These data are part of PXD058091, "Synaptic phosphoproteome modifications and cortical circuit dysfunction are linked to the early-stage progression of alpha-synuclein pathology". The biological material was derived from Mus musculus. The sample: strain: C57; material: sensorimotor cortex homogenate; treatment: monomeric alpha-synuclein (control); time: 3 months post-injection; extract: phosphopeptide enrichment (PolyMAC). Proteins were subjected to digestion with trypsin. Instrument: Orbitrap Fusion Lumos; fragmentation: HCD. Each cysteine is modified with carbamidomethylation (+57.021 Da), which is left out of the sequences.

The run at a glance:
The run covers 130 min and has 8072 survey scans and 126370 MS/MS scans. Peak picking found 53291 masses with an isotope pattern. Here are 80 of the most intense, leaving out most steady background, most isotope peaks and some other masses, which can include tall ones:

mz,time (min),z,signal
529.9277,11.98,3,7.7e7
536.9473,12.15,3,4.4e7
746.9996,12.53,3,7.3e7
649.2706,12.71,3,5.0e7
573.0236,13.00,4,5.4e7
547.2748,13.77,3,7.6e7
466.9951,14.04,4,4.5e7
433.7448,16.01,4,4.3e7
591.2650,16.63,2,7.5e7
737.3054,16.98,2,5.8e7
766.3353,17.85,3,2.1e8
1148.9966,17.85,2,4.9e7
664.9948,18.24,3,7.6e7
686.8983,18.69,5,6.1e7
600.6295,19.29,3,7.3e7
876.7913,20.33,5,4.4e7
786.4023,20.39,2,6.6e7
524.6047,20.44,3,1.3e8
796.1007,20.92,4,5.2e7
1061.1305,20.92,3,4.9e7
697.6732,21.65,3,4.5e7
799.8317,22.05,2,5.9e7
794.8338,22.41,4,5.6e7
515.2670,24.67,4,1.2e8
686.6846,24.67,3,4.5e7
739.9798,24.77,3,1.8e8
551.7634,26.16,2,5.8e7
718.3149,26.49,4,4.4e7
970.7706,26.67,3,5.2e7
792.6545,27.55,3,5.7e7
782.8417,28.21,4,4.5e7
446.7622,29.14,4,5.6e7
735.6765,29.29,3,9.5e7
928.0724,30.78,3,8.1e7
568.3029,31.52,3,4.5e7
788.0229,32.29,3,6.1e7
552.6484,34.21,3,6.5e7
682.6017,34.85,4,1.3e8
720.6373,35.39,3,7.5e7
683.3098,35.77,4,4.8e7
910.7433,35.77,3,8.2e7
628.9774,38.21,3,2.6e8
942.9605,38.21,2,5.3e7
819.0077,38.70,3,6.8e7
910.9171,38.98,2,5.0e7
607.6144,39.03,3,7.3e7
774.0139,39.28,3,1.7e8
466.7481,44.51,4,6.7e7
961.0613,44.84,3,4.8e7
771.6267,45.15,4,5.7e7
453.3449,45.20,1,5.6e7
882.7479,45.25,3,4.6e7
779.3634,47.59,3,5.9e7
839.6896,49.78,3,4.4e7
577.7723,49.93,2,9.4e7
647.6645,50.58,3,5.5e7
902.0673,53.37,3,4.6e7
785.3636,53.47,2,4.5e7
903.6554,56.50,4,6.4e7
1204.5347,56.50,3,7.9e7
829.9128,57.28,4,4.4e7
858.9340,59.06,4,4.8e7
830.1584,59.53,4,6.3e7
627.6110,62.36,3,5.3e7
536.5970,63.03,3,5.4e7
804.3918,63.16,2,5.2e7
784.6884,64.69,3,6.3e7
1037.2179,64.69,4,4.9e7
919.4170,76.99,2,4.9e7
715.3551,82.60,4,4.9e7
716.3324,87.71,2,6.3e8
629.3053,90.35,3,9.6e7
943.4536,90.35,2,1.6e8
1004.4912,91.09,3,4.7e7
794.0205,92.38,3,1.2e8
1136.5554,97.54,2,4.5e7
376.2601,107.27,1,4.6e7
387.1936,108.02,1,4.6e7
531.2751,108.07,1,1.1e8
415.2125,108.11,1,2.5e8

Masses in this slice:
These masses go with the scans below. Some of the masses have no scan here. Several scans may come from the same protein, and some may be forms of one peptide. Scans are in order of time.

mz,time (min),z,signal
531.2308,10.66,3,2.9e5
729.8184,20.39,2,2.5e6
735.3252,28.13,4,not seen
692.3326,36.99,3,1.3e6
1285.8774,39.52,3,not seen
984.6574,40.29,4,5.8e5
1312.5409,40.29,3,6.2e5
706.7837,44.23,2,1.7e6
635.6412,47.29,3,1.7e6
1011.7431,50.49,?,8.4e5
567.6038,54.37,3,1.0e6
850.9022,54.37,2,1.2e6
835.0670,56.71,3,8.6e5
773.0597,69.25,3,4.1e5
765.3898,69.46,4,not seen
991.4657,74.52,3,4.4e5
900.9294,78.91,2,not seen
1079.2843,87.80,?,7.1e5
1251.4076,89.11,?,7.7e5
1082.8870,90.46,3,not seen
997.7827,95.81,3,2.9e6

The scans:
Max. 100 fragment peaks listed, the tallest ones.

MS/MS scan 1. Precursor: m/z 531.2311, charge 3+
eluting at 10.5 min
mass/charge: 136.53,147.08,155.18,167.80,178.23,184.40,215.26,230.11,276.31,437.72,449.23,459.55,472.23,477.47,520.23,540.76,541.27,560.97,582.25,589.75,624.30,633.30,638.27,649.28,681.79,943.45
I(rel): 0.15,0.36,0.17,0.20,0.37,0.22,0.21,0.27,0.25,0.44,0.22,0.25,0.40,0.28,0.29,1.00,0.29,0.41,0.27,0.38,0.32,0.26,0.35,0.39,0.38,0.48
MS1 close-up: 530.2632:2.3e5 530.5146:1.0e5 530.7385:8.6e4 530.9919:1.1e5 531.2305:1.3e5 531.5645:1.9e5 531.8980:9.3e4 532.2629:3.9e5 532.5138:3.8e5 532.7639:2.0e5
Interpreted peaks:
- 520.23: y4
- 649.28: y5 +E
- 437.72: y7^2+ +PK
- 589.75: y9^2+ +HS[+79.9663]
- 638.27: y10^2+ +P
- 681.79: y11^2+ +S
- 230.11: b2 +TQ
- 943.45: y8-98
- 472.23: y8-98^2+
- 540.76: y9-98^2+
Likeliest peptide: TQSPHS[+79.9663]PKEESER - 99%
From: Rho GTPase-activating protein 21 (Arhgap21, Q6DFV3)

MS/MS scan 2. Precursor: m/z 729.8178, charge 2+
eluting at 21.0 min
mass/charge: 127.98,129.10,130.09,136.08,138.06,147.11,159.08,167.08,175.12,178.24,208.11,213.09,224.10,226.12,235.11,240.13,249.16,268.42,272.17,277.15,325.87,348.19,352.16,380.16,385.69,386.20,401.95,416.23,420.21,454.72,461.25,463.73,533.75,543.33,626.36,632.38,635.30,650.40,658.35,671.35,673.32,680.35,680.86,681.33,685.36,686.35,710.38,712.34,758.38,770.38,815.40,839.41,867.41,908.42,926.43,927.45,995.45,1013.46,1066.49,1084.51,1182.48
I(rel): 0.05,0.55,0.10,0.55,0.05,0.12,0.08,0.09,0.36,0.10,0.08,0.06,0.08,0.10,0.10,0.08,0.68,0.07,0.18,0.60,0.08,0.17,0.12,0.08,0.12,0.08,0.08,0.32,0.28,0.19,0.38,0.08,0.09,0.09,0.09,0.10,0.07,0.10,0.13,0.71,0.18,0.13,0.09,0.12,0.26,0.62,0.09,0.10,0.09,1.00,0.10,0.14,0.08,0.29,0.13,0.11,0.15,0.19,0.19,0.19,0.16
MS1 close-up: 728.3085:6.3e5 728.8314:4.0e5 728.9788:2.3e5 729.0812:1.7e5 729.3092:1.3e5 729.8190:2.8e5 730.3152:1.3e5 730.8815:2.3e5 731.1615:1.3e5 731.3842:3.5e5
Interpreted peaks:
- 175.12: y1 +R
- 461.25: y4 +TGQ
- 673.32: y6 +PD
- 770.38: y7 +P
- 385.69: y7^2+
- 1182.48: y11
- 277.15: b2 +IY
- 348.19: b3 +A
- 420.21: y8-98^2+
- 926.43: y9-98
- 463.73: y9-98^2+
- 1013.46: y10-98
- 1084.51: y11-98
- 249.16: a2
- 159.08: internal-AS
- 213.09: internal-PD
- 235.11: internal-YA
- 136.08: imm(Y)
Likeliest peptide: IYASSS[+79.9663]PPDTGQR - 98%
From: 5'-AMP-activated protein kinase subunit gamma-2 (Prkag2, Q91WG5)

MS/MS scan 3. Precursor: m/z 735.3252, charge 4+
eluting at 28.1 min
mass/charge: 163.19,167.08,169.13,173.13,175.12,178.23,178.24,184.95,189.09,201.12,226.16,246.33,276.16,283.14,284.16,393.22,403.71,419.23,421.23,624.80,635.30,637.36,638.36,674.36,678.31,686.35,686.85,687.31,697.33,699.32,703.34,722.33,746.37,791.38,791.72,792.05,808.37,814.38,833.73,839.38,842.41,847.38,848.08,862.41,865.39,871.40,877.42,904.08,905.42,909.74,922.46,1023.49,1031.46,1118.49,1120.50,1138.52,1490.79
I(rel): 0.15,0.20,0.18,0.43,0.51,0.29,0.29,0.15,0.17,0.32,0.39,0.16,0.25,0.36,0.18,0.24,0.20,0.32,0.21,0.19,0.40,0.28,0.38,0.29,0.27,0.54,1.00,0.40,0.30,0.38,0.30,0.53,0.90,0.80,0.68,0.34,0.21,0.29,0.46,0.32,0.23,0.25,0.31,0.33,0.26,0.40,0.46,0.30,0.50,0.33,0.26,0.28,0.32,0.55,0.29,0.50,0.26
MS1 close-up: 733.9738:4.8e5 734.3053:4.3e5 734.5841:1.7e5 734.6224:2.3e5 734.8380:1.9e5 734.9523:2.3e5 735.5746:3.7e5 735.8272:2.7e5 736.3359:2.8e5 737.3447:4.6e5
Interpreted peaks:
- 419.23: y4
- 635.30: y6 +SE
- 722.33: y7 +S
- 922.46: y9 +SL
- 1023.49: y10 +T
- 1138.52: y11 +D
- 746.37: y15^2+
- 865.39: y17^2+ +AS[+79.9663]
- 201.12: b2 +LS
- 905.42: y9-17
- 1120.50: y11-18
- 624.80: y12-18^2+
- 284.16: b3-18
- 173.13: a2
Likeliest peptide: LSTS[+79.9663]PATRDEAAS[+79.9663]PGAKDTSLSSEGNTK - 45% or LST[+79.9663]SPATRDEAAS[+79.9663]PGAKDTSLSSEGNTK - 20% or LSTSPAT[+79.9663]RDEAAS[+79.9663]PGAKDTSLSSEGNTK - 15% or LST[+79.9663]S[+79.9663]PATRDEAASPGAKDTSLSSEGNTK - 5%
The peaks do not settle the modification site.
From: Transcription factor 20 (Tcf20, Q9EPQ8), if the peptide is right

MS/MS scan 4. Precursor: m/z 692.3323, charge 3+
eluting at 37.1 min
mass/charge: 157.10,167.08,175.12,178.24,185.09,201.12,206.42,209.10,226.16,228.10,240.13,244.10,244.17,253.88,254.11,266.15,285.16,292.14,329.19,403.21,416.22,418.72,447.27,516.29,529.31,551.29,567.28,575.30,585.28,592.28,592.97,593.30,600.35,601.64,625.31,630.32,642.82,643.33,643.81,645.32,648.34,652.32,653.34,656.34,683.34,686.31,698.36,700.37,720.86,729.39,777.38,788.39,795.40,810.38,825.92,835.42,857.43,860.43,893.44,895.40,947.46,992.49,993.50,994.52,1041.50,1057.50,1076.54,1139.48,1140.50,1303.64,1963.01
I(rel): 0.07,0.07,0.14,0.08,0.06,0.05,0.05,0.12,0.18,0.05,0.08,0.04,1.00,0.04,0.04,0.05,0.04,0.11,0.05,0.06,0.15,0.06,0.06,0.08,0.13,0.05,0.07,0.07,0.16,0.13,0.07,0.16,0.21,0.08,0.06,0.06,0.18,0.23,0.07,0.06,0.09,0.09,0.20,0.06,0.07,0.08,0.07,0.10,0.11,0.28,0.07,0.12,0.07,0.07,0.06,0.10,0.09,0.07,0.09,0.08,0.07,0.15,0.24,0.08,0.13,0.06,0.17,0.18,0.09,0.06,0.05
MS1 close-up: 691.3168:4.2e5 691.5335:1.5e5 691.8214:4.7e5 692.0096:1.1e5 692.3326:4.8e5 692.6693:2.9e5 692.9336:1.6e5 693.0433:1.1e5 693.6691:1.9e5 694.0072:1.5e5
Interpreted peaks:
- 175.12: y1 +R
- 329.19: y3 +PG
- 416.22: y4 +S
- 529.31: y5 +I
- 600.35: y6 +A
- 729.39: y7 +E
- 1303.64: y12
- 652.32: y12^2+
- 720.86: y13^2+ +H
- 825.92: y15^2+ +PL
- 157.10: b2 +GV
- 593.30: y11-17^2+
- 643.33: y12-18^2+
- 643.81: y12-17^2+
- 860.43: y16-98^2+
- 240.13: b3-18
Likeliest peptide: GVTS[+79.9663]PLHTDTEKEAISPGR - 95%
From: NHS-like protein 2 (Nhsl2, B1AXH1)

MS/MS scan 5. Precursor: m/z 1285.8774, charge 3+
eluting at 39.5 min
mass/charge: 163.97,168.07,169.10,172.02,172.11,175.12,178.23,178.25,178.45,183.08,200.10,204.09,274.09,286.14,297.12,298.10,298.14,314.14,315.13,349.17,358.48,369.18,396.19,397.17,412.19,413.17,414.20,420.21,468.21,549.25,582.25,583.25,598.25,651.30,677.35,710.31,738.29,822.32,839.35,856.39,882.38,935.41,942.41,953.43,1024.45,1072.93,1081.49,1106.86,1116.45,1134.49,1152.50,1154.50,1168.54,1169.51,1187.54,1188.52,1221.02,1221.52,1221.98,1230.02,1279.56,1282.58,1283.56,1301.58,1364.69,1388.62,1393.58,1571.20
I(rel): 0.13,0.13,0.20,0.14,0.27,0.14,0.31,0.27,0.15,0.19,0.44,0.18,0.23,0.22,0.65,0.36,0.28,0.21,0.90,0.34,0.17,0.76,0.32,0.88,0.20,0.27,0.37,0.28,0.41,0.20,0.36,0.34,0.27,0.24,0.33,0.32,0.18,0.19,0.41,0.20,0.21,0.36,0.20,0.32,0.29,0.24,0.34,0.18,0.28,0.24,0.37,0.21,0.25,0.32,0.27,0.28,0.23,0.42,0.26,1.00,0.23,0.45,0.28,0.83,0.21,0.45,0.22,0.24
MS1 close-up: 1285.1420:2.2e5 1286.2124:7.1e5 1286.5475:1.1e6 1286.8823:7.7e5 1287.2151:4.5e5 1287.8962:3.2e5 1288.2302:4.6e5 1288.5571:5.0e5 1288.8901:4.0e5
Interpreted peaks:
- 349.17: y3 +KSD
- 420.21: y4 +A
- 549.25: y5 +E
- 677.35: y6 +K
- 935.41: y8 +EE
- 468.21: y8^2+
- 1072.93: y19^2+
- 200.10: b2 +QA
- 315.13: b3 +D
- 414.20: b4 +V
- 856.39: b8
- 1301.58: y12-98
- 651.30: y12-98^2+
- 1388.62: y13-98
- 183.08: b2-17
- 297.12: b3-18
- 298.10: b3-17
- 396.19: b4-18
- 397.17: b4-17
- 582.25: b6-18
- 583.25: b6-17
- 710.31: b7-18
- 839.35: b8-17
- 1169.51: b11-18
- 1282.58: b12-18
- 1283.56: b12-17
- 172.11: a2
- 169.10: internal-PA
- 298.14: internal-PAE
Likeliest peptide: QADVADQQTTELPAENGETENQSPAS[+79.9663]EEEKEAKSD - 90%
From: Non-histone chromosomal protein HMG-14 (Hmgn1, P18608)

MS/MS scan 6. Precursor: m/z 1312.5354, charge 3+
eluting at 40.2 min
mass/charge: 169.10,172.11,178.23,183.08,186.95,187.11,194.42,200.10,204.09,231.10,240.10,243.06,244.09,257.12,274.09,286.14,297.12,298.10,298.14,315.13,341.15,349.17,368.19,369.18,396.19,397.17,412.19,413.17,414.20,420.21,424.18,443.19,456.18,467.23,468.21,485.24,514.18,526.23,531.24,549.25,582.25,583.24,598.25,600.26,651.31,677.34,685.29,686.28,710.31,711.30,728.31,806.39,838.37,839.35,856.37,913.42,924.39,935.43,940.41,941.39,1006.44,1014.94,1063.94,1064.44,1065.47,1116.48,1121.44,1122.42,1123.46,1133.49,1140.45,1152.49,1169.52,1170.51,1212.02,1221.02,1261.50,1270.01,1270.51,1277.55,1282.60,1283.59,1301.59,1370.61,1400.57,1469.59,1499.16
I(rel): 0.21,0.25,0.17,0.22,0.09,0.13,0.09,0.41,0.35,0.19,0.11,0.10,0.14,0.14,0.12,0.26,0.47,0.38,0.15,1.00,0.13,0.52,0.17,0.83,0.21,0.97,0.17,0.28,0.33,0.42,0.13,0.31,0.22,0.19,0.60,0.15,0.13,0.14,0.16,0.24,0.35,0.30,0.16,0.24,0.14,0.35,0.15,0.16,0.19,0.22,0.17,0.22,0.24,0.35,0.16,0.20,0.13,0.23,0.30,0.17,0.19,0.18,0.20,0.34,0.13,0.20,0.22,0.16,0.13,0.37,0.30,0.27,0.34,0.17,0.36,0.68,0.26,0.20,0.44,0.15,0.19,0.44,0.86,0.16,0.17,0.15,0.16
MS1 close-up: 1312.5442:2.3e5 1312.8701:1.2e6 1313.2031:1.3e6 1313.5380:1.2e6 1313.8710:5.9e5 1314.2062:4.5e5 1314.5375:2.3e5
Against scan 5, this peptide measures about 79.97 Da heavier. The peaks in common include that scan's b2, b3, b4, y3, y4, y5, y6 and y8.
Interpreted peaks:
- 349.17: y3 +KSD
- 420.21: y4 +A
- 549.25: y5 +E
- 677.34: y6 +K
- 806.39: y7 +E
- 935.43: y8 +E
- 200.10: b2 +QA
- 315.13: b3 +D
- 414.20: b4 +V
- 485.24: b5 +A
- 600.26: b6 +D
- 531.24: y5-18
- 1133.49: y10-98
- 1301.59: y12-98
- 183.08: b2-17
- 297.12: b3-18
- 298.10: b3-17
- 396.19: b4-18
- 397.17: b4-17
- 467.23: b5-18
- 582.25: b6-18
- 583.24: b6-17
- 710.31: b7-18
- 711.30: b7-17
- 838.37: b8-18
- 839.35: b8-17
- 940.41: b9-17
- 1169.52: b11-18
- 1282.60: b12-18
- 172.11: a2
- 169.10: internal-PA
- 231.10: internal-TE
- 244.09: internal-DQ
- 257.12: internal-QQ
- 286.14: internal-ADV
- 298.14: internal-PAE
- 412.19: internal-PAEN
- 443.19: internal-ADQQ
- 598.25: internal-PAENGE
Likeliest peptide: QADVADQQTTELPAENGETENQS[+79.9663]PAS[+79.9663]EEEKEAKSD - 85% or QADVADQQTTELPAENGET[+79.9663]ENQSPAS[+79.9663]EEEKEAKSD - 5%
The peaks do not settle the modification site.
From: Non-histone chromosomal protein HMG-14 (Hmgn1, P18608)

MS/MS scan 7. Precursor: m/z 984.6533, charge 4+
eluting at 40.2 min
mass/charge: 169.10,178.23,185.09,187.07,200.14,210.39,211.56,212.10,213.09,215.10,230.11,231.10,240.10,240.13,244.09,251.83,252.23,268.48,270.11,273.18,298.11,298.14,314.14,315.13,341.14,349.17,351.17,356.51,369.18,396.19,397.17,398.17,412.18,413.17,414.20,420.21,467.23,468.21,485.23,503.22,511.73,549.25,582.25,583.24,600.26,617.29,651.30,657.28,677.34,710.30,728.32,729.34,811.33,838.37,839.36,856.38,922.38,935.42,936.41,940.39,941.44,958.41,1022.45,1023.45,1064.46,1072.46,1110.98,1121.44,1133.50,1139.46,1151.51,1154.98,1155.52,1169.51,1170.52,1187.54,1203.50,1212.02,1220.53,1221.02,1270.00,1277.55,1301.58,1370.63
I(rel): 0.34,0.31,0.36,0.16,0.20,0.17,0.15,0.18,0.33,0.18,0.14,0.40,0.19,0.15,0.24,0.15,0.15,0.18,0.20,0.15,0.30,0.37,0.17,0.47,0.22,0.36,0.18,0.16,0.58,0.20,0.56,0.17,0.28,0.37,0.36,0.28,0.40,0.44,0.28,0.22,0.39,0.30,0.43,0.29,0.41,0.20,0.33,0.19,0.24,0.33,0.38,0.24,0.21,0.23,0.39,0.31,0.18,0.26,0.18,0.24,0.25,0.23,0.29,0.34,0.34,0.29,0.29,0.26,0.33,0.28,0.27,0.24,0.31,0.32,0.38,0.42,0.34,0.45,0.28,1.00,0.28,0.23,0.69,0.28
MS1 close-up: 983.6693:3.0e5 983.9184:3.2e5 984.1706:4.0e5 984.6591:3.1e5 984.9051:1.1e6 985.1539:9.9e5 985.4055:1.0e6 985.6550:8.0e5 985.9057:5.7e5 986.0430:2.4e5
Same neutral mass as scan 6, at another charge and at about the same time. The peaks in common include that scan's b4, b5, b6, y3, y4, y5, y6 and y8.
Interpreted peaks:
- 349.17: y3 +KSD
- 420.21: y4 +A
- 549.25: y5 +E
- 677.34: y6 +K
- 935.42: y8 +EE
- 1064.46: y9 +E
- 315.13: b3 +QAD
- 414.20: b4 +V
- 485.23: b5 +A
- 600.26: b6 +D
- 728.32: b7 +Q
- 856.38: b8 +Q
- 1187.54: b11 +TTE
- 1133.50: y10-98
- 1301.58: y12-98
- 651.30: y12-98^2+
- 298.11: b3-17
- 396.19: b4-18
- 397.17: b4-17
- 467.23: b5-18
- 468.21: b5-17
- 582.25: b6-18
- 583.24: b6-17
- 710.30: b7-18
- 838.37: b8-18
- 839.36: b8-17
- 940.39: b9-17
- 1169.51: b11-18
- 298.14: internal-PAE
- 412.18: internal-PAEN
- 1170.52: b11-18 isotope
Likeliest peptide: QADVADQQTTELPAENGETENQS[+79.9663]PAS[+79.9663]EEEKEAKSD - 75% or QADVADQQTTELPAENGET[+79.9663]ENQSPAS[+79.9663]EEEKEAKSD - 15%
The peaks do not settle the modification site.
From: Non-histone chromosomal protein HMG-14 (Hmgn1, P18608)

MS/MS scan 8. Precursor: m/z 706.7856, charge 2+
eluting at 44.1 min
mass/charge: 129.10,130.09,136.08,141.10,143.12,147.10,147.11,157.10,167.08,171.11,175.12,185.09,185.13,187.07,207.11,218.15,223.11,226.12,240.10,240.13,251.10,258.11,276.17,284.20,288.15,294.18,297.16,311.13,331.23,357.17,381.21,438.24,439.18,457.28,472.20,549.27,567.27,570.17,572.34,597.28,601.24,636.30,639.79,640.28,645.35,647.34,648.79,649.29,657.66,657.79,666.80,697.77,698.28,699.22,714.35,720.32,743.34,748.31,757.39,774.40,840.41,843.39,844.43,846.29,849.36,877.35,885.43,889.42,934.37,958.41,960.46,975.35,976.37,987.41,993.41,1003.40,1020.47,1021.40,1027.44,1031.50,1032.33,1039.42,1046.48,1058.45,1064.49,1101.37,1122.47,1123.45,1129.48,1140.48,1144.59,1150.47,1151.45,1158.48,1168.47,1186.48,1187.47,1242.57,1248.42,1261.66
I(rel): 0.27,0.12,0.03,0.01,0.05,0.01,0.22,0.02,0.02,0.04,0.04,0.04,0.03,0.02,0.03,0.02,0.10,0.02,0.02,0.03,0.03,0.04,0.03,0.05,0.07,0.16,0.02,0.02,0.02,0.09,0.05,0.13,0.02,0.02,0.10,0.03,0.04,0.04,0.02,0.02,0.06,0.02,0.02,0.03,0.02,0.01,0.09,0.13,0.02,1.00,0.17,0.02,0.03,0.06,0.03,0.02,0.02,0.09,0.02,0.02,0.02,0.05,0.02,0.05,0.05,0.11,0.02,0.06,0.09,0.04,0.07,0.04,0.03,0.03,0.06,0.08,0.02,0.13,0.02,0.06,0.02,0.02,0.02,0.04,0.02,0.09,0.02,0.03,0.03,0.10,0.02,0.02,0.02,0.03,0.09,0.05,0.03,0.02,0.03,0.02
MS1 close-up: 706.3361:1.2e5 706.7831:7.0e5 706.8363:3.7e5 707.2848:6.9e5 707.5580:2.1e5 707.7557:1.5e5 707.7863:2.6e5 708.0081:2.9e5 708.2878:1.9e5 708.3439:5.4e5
Interpreted peaks:
- 147.11: y1 +K
- 294.18: y2 +F
- 381.21: y3 +S
- 438.24: y4 +G
- 567.27: y5 +E
- 714.35: y6 +F
- 843.39: y7 +E
- 958.41: y8 +D
- 288.15: b2 +RM
- 570.17: b4 +S[+79.9663]D
- 699.22: b5 +E
- 846.29: b6 +F
- 129.10: y1-18
- 130.09: y1-17
- 549.27: y5-18
- 1027.44: y9-98
- 1158.48: y10-98
- 357.17: b3-98
- 472.20: b4-98
- 601.24: b5-98
- 748.31: b6-98
- 877.35: b7-98
- 439.18: b7-98^2+
- 934.37: b8-98
- 1021.40: b9-98
- 1101.37: b9-18
- 1168.47: b10-98
- 1248.42: b10-18
- 657.79: p-98^2+
- 697.77: p-18^2+
- 698.28: p-17^2+
- 187.07: internal-EG
Likeliest peptide: RMS[+79.9663]DEFEGSFK - 99%
From: Bcl2-associated agonist of cell death (Bad, Q61337)

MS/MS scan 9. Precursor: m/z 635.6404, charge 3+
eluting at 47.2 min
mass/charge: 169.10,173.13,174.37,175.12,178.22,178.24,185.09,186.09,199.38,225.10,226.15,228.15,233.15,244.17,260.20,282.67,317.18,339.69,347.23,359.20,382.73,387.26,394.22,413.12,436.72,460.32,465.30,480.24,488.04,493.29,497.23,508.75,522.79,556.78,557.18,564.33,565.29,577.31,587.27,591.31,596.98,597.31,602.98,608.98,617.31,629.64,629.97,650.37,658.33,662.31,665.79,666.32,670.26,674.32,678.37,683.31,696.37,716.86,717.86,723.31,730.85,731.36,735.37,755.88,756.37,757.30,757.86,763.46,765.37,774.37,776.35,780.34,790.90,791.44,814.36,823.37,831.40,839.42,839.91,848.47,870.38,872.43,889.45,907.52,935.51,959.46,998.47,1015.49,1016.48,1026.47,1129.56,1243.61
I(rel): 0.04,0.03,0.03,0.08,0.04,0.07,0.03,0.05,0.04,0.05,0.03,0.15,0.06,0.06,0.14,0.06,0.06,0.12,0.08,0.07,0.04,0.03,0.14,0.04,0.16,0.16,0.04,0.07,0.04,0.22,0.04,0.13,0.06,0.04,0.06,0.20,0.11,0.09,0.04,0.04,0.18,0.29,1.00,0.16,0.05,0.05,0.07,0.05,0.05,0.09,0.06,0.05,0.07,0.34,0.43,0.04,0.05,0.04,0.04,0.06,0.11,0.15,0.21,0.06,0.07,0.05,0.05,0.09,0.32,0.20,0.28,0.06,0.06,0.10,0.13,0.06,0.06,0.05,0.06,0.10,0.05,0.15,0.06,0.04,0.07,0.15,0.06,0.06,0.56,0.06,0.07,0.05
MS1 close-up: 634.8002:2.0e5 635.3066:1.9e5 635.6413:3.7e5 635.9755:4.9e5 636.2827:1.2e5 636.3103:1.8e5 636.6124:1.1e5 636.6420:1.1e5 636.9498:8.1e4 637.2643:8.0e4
Interpreted peaks:
- 260.20: y2 +LK
- 347.23: y3 +S
- 460.32: y4 +L
- 735.37: y6 +CD
- 872.43: y7 +H
- 436.72: y7^2+
- 959.46: y8 +S
- 480.24: y8^2+
- 1016.48: y9 +G
- 508.75: y9^2+
- 1129.56: y10 +I
- 565.29: y10^2+
- 1243.61: y11 +N
- 228.15: b2 +RA
- 662.31: b6
- 776.35: b7 +N
- 665.79: b12^2+
- 723.31: b13^2+ +D
- 823.37: b15^2+ +LS
- 998.47: y9-18
- 556.78: y10-17^2+
- 394.22: b4-98
- 493.29: b5-98
- 564.33: b6-98
- 282.67: b6-98^2+
- 678.37: b7-98
- 339.69: b7-98^2+
- 848.47: b9-98
- 935.51: b10-98
- 1015.49: b10-18
- 674.32: b13-98^2+
- 730.85: b14-98^2+
- 774.37: b15-98^2+
- 814.36: b15-18^2+
- 602.98: p-98^3+
- 629.64: p-18^3+
- 629.97: p-17^3+
- 169.10: internal-AP
- 186.09: internal-AN
- 225.10: internal-SH
- 413.12: internal-HCD
- 731.36: b14-98^2+ isotope
Likeliest peptide: RAPS[+79.9663]VANIGSHCDLSLK - 99%
From: Filamin-A (Flna, Q8BTM8)

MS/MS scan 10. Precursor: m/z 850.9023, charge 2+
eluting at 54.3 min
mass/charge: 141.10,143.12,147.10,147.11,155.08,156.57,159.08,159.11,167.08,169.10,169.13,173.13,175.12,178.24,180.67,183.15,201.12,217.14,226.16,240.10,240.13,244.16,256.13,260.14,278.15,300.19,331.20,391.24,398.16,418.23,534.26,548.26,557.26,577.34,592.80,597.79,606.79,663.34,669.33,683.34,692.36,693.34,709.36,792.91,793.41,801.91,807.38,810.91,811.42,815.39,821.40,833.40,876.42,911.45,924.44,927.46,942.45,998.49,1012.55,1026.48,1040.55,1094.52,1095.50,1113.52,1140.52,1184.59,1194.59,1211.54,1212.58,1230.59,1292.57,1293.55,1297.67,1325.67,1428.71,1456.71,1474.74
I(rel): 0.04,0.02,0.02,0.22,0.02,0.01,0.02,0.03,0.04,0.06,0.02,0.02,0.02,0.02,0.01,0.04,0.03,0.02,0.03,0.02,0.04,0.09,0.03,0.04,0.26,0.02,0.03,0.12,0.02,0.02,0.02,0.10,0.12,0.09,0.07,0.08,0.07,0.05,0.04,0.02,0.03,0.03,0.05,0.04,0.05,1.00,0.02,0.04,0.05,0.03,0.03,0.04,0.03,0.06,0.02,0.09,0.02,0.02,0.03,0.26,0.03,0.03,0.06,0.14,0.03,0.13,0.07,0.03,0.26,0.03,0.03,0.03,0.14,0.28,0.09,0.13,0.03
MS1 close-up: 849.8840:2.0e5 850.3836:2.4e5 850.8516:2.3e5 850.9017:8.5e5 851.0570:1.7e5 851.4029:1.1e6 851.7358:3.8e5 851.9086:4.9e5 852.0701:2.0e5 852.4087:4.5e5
Interpreted peaks:
- 147.11: y1 +K
- 278.15: y2 +M
- 391.24: y3 +L
- 577.34: y5 +SV
- 692.36: y6 +D
- 821.40: y7 +E
- 260.14: y2-18
- 169.10: b2-98
- 256.13: b3-98
- 669.33: b6-98
- 911.45: b8-98
- 1026.48: b9-98
- 1113.52: b10-98
- 557.26: b10-98^2+
- 1212.58: b11-98
- 606.79: b11-98^2+
- 1325.67: b12-98
- 663.34: b12-98^2+
- 1456.71: b13-98
- 801.91: p-98^2+
- 300.19: internal-SVL
Likeliest peptide: S[+79.9663]VSQERLEDSVLMK - 85% or SVS[+79.9663]QERLEDSVLMK - 10%
The peaks do not settle the modification site.
From: Rho GTPase-activating protein 21 (Arhgap21, Q6DFV3)

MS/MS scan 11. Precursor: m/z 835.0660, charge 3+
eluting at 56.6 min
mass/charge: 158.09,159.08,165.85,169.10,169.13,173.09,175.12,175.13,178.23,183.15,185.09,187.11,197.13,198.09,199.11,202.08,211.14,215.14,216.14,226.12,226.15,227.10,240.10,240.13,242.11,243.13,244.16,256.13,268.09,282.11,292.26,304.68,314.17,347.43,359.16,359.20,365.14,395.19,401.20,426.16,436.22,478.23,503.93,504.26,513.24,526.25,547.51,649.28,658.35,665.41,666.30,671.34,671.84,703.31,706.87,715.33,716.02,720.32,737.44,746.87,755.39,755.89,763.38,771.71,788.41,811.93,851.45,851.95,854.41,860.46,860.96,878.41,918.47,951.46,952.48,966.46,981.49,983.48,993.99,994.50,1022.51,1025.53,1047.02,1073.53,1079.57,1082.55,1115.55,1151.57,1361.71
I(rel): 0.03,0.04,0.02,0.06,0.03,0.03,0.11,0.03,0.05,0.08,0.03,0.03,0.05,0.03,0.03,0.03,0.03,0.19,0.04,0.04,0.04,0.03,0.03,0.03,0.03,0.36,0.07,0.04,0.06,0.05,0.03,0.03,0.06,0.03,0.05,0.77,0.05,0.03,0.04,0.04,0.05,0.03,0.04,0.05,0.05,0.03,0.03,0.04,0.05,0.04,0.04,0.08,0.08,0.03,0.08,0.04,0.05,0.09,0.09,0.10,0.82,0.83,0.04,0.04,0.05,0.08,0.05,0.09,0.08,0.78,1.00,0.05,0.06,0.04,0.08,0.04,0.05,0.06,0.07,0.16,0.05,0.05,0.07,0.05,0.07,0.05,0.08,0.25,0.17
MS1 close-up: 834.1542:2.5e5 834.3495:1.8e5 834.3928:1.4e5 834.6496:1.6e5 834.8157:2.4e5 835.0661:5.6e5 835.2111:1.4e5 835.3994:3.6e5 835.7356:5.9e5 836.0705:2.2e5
Interpreted peaks:
- 175.12: y1 +R
- 359.20: y3 +PS
- 436.22: y8^2+
- 671.34: y14^2+
- 706.87: y15^2+ +A
- 755.39: y16^2+ +P
- 811.93: y17^2+ +L
- 860.46: y18^2+ +P
- 243.13: b2 +LE
- 314.17: b3 +A
- 401.20: b4 +S
- 158.09: y1-17
- 854.41: y8-17
- 746.87: y16-17^2+
- 851.45: y18-18^2+
- 851.95: y18-17^2+
- 952.48: y20-98^2+
- 215.14: a2
- 159.08: internal-AS
- 169.10: internal-PA
- 183.15: internal-PL-28
- 185.09: internal-PS
- 187.11: internal-SV
- 202.08: internal-GGS
- 211.14: internal-PL
- 226.12: internal-PAG
- 242.11: internal-PGS
- 513.24: internal-PGSRD
- 671.84: y14^2+ isotope
- 755.89: y16^2+ isotope
- 860.96: y18^2+ isotope
Likeliest peptide: LEASTS[+79.9663]DPLPAGGGSVLPGSRDPSR - 80% or LEAS[+79.9663]TSDPLPAGGGSVLPGSRDPSR - 10% or LEAST[+79.9663]SDPLPAGGGSVLPGSRDPSR - 10%
The peaks do not settle the modification site.
From: PH and SEC7 domain-containing protein 1 (Psd, Q5DTT2)

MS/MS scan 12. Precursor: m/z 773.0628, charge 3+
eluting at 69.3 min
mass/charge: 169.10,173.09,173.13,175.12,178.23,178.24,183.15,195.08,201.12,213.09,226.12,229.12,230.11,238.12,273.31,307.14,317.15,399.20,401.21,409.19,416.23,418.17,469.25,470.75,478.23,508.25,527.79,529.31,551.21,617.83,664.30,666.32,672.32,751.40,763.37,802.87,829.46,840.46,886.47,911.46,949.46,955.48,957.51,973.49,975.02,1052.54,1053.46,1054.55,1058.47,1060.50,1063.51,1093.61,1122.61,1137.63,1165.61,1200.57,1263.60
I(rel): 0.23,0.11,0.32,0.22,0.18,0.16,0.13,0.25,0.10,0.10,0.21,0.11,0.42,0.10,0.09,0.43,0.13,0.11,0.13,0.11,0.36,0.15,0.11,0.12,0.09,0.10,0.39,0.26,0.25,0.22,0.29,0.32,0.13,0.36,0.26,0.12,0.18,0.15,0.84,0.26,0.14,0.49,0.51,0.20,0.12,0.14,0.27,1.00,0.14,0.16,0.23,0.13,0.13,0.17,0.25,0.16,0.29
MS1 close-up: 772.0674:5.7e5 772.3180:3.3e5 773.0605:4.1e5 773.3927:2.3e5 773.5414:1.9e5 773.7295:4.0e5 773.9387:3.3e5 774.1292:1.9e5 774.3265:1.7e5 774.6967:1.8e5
Interpreted peaks:
- 175.12: y1 +R
- 416.23: y4 +PGS
- 529.31: y5 +L
- 829.46: y9
- 886.47: y10 +G
- 957.51: y11 +A
- 1054.55: y12 +P
- 527.79: y12^2+
- 1053.46: b9
- 1263.60: b11 +PL
- 399.20: y4-17
- 840.46: b8-98
- 955.48: b9-98
- 1052.54: b10-98
- 1165.61: b11-98
- 672.32: b12-17^2+
- 1063.51: b22-17^2+
- 169.10: internal-PA
- 213.09: internal-DP
- 226.12: internal-PAG
Likeliest peptide: LRLEAS[+79.9663]TSDPLPAGGGSVLPGSR - 50% or LRLEASTS[+79.9663]DPLPAGGGSVLPGSR - 20% or LRLEAST[+79.9663]SDPLPAGGGSVLPGSR - 20%
The peaks do not settle the modification site.
From: PH and SEC7 domain-containing protein 1 (Psd, Q5DTT2)

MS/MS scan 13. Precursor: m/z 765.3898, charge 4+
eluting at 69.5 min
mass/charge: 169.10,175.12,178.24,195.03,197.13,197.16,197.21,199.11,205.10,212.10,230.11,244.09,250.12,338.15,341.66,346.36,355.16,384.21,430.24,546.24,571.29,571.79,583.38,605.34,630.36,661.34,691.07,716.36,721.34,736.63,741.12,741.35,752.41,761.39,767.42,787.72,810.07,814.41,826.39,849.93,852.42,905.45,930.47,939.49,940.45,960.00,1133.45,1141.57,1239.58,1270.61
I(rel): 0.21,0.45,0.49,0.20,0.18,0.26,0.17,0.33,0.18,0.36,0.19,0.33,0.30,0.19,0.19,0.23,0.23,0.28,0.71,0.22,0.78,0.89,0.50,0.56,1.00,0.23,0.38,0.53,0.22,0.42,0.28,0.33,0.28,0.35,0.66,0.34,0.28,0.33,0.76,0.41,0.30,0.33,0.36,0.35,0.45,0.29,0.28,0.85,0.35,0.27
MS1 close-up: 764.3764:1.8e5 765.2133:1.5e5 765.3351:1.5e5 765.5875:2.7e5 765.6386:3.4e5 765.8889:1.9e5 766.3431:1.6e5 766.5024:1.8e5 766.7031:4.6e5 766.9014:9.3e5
Interpreted peaks:
- 175.12: y1 +R
- 430.24: y4 +PSA
- 630.36: y6 +SL
- 767.42: y7 +H
- 384.21: y7^2+
- 930.47: y8 +Y
- 1141.57: y10 +PN
- 571.29: y10^2+
- 1270.61: y11 +E
- 583.38: b5
- 244.09: internal-N[+0.9840]GA
- 355.16: internal-GAEP
- 571.79: y10^2+ isotope
Likeliest peptide: KLLLDPS[+79.9663]STPTKALN[+0.9840]GAEPNYHSLPSAR - 30% or KLLLDPSST[+79.9663]PTKALNGAEPNYHSLPSAR isolated at M+1 - 30% or KLLLDPSS[+79.9663]TPTKALNGAEPNYHSLPSAR isolated at M+1 - 10% or KLLLDPS[+79.9663]STPTKALNGAEPNYHSLPSAR isolated at M+1 - 10%
From: Ragulator complex protein LAMTOR1 (Lamtor1, Q9CQ22)

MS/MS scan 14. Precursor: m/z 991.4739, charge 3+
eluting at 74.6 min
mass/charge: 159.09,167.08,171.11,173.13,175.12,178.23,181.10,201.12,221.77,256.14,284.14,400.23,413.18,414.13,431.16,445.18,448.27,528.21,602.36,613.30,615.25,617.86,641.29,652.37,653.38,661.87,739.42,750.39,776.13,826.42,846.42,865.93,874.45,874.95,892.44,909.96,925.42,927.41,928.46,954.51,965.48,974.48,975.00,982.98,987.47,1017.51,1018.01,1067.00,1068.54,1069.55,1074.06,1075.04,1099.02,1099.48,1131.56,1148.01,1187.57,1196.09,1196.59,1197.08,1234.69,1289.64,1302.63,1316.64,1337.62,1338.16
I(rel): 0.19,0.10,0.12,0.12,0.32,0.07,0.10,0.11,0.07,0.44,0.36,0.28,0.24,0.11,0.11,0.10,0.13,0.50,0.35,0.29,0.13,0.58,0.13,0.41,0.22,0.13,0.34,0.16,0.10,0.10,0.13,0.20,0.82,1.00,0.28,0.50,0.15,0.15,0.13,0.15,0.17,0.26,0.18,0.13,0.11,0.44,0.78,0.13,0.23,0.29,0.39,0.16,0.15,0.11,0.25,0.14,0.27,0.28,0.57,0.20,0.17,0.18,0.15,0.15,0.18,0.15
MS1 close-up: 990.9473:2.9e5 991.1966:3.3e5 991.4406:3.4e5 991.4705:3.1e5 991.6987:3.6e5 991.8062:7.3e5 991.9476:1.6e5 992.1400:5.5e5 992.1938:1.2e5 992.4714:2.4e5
Interpreted peaks:
- 175.12: y1 +R
- 400.23: y4 +PAG
- 653.38: y6 +PR
- 448.27: y8^2+ +KN
- 1234.69: y11 +PLE
- 617.86: y11^2+
- 201.12: b2 +LS
- 613.30: b5 +PWE
- 928.46: b8 +DLS
- 750.39: y7-17
- 652.37: y12-98^2+
- 874.45: y16-98^2+
- 909.96: y17-98^2+
- 1017.51: y19-98^2+
- 1074.06: y20-98^2+
- 1131.56: y21-98^2+
- 1196.09: y22-98^2+
- 173.13: a2
- 413.18: internal-PWE
- 528.21: internal-PWED
- 641.29: internal-PWEDL
- 159.09: imm(W)
- 874.95: y16-98^2+ isotope
- 1018.01: y19-98^2+ isotope
- 1196.59: y22-98^2+ isotope
Likeliest peptide: LSPWEDLSQAPTMDS[+79.9663]PLEKNPRPAGR - 98%
From: Phospholipid phosphatase-related protein type 2 (Plppr2, Q8VCY8)

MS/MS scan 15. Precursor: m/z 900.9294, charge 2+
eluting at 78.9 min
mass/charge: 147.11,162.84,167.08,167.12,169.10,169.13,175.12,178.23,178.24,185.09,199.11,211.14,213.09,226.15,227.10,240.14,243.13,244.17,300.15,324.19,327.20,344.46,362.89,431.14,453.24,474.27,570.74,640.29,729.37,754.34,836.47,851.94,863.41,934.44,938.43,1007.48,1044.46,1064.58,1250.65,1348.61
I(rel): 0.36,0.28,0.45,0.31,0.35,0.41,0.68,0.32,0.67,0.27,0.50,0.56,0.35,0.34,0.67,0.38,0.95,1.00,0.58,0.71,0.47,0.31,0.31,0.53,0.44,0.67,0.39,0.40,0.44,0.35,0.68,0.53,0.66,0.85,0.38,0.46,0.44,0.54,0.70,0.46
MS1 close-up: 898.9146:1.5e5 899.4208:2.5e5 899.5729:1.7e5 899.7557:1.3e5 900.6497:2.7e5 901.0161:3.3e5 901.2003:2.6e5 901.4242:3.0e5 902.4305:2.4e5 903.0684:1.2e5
Interpreted peaks:
- 147.11: y1 +K
- 244.17: y2 +P
- 863.41: y6
- 934.44: y7 +A
- 324.19: b3 +[-17.0265]-QVL
- 453.24: b4 +E
- 226.15: y2-18
- 327.20: y3-98
- 474.27: y4-98
- 836.47: y7-98
- 1064.58: y9-98
- 1250.65: y11-98
- 851.94: p-98^2+
- 243.13: internal-LE
- 300.15: internal-LEG
- 431.14: internal-EGED
Likeliest peptide: [-17.0265]-QVLEGEDIAYKFT[+79.9663]PK - 99%
From: Lamin-B2 (Lmnb2, P21619)

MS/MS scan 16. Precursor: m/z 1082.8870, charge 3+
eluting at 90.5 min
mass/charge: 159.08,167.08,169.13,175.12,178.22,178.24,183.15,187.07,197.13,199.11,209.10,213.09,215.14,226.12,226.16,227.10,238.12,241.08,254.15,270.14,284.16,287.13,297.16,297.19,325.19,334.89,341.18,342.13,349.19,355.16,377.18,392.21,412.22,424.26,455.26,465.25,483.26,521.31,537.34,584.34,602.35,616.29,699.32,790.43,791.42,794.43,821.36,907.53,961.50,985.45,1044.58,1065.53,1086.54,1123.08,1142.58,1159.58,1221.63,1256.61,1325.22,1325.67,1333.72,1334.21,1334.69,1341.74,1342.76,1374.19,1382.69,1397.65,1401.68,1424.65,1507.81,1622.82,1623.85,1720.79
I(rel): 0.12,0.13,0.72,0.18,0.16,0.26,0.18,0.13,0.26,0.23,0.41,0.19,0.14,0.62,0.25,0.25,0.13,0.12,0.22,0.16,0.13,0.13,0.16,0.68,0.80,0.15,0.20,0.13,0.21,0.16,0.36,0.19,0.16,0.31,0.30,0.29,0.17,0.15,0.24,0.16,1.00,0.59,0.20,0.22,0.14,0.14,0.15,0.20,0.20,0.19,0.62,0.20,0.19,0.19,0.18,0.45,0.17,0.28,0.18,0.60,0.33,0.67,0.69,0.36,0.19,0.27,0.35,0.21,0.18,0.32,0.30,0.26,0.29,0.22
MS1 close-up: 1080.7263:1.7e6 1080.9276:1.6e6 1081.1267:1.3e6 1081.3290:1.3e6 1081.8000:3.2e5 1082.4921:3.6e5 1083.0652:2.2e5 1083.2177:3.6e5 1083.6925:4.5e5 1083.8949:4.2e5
Interpreted peaks:
- 392.21: y4
- 602.35: y6 +PL
- 790.43: y8 +ST
- 961.50: y10 +GN
- 1159.58: y12 +PT
- 1382.69: y28^2+
- 159.08: b2 +AS
- 287.13: b4 +AG
- 483.26: b6 +PV
- 584.34: y6-18
- 1325.67: y14-98
- 1333.72: y28-98^2+
- 1374.19: y28-17^2+
- 465.25: b6-18
- 455.26: a6
- 226.12: internal-AGP
- 254.15: internal-GPV
- 325.19: internal-AGPV
- 424.26: internal-PGAVV
- 521.31: internal-PVPGAV
- 537.34: internal-PGAVVI
Likeliest peptide: ASAGPVPGAVVIAEGLHPSLPS[+79.9663]PTGNSTPLGTSK - 90%
From: TBC1 domain family member 10B (Tbc1d10b, Q8BHL3)

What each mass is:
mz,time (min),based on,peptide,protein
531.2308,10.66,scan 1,TQSPHS[+79.9663]PKEESER,Arhgap21
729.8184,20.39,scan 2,IYASSS[+79.9663]PPDTGQR,Prkag2
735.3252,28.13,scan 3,LSTS[+79.9663]PATRDEAAS[+79.9663]PGAKDTSLSSEGNTK (only a guess),"Tcf20, if the peptide is right"
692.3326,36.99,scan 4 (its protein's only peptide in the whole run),GVTS[+79.9663]PLHTDTEKEAISPGR,Nhsl2 (rests on one peptide)
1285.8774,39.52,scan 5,QADVADQQTTELPAENGETENQSPAS[+79.9663]EEEKEAKSD,Hmgn1
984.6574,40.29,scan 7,QADVADQQTTELPAENGETENQS[+79.9663]PAS[+79.9663]EEEKEAKSD (site uncertain),Hmgn1
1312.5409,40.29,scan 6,QADVADQQTTELPAENGETENQS[+79.9663]PAS[+79.9663]EEEKEAKSD (site uncertain),Hmgn1
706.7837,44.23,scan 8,RMS[+79.9663]DEFEGSFK,Bad
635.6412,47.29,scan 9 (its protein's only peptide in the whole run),RAPS[+79.9663]VANIGSHCDLSLK,Flna (rests on one peptide)
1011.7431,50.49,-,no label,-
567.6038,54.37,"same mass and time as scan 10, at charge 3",S[+79.9663]VSQERLEDSVLMK (site uncertain),Arhgap21
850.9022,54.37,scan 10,S[+79.9663]VSQERLEDSVLMK (site uncertain),Arhgap21
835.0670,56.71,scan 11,LEASTS[+79.9663]DPLPAGGGSVLPGSRDPSR (site uncertain),Psd
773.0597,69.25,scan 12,LRLEAS[+79.9663]TSDPLPAGGGSVLPGSR (site uncertain),Psd
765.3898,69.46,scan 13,KLLLDPS[+79.9663]STPTKALN[+0.9840]GAEPNYHSLPSAR (modification uncertain),Lamtor1
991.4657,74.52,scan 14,LSPWEDLSQAPTMDS[+79.9663]PLEKNPRPAGR,Plppr2
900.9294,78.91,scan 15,[-17.0265]-QVLEGEDIAYKFT[+79.9663]PK,Lmnb2
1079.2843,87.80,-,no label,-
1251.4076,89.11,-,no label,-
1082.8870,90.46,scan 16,ASAGPVPGAVVIAEGLHPSLPS[+79.9663]PTGNSTPLGTSK,Tbc1d10b
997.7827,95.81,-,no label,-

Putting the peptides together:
- Scans 1 and 10: 2 peptides of Rho GTPase-activating protein 21 (Arhgap21, Q6DFV3). These scans cover residues 452-465 and 1088-1100 of its 1945 residues.
- Scans 11 and 12: 2 peptides of PH and SEC7 domain-containing protein 1 (Psd, Q5DTT2). These scans cover residues 149-175 of its 1024 residues.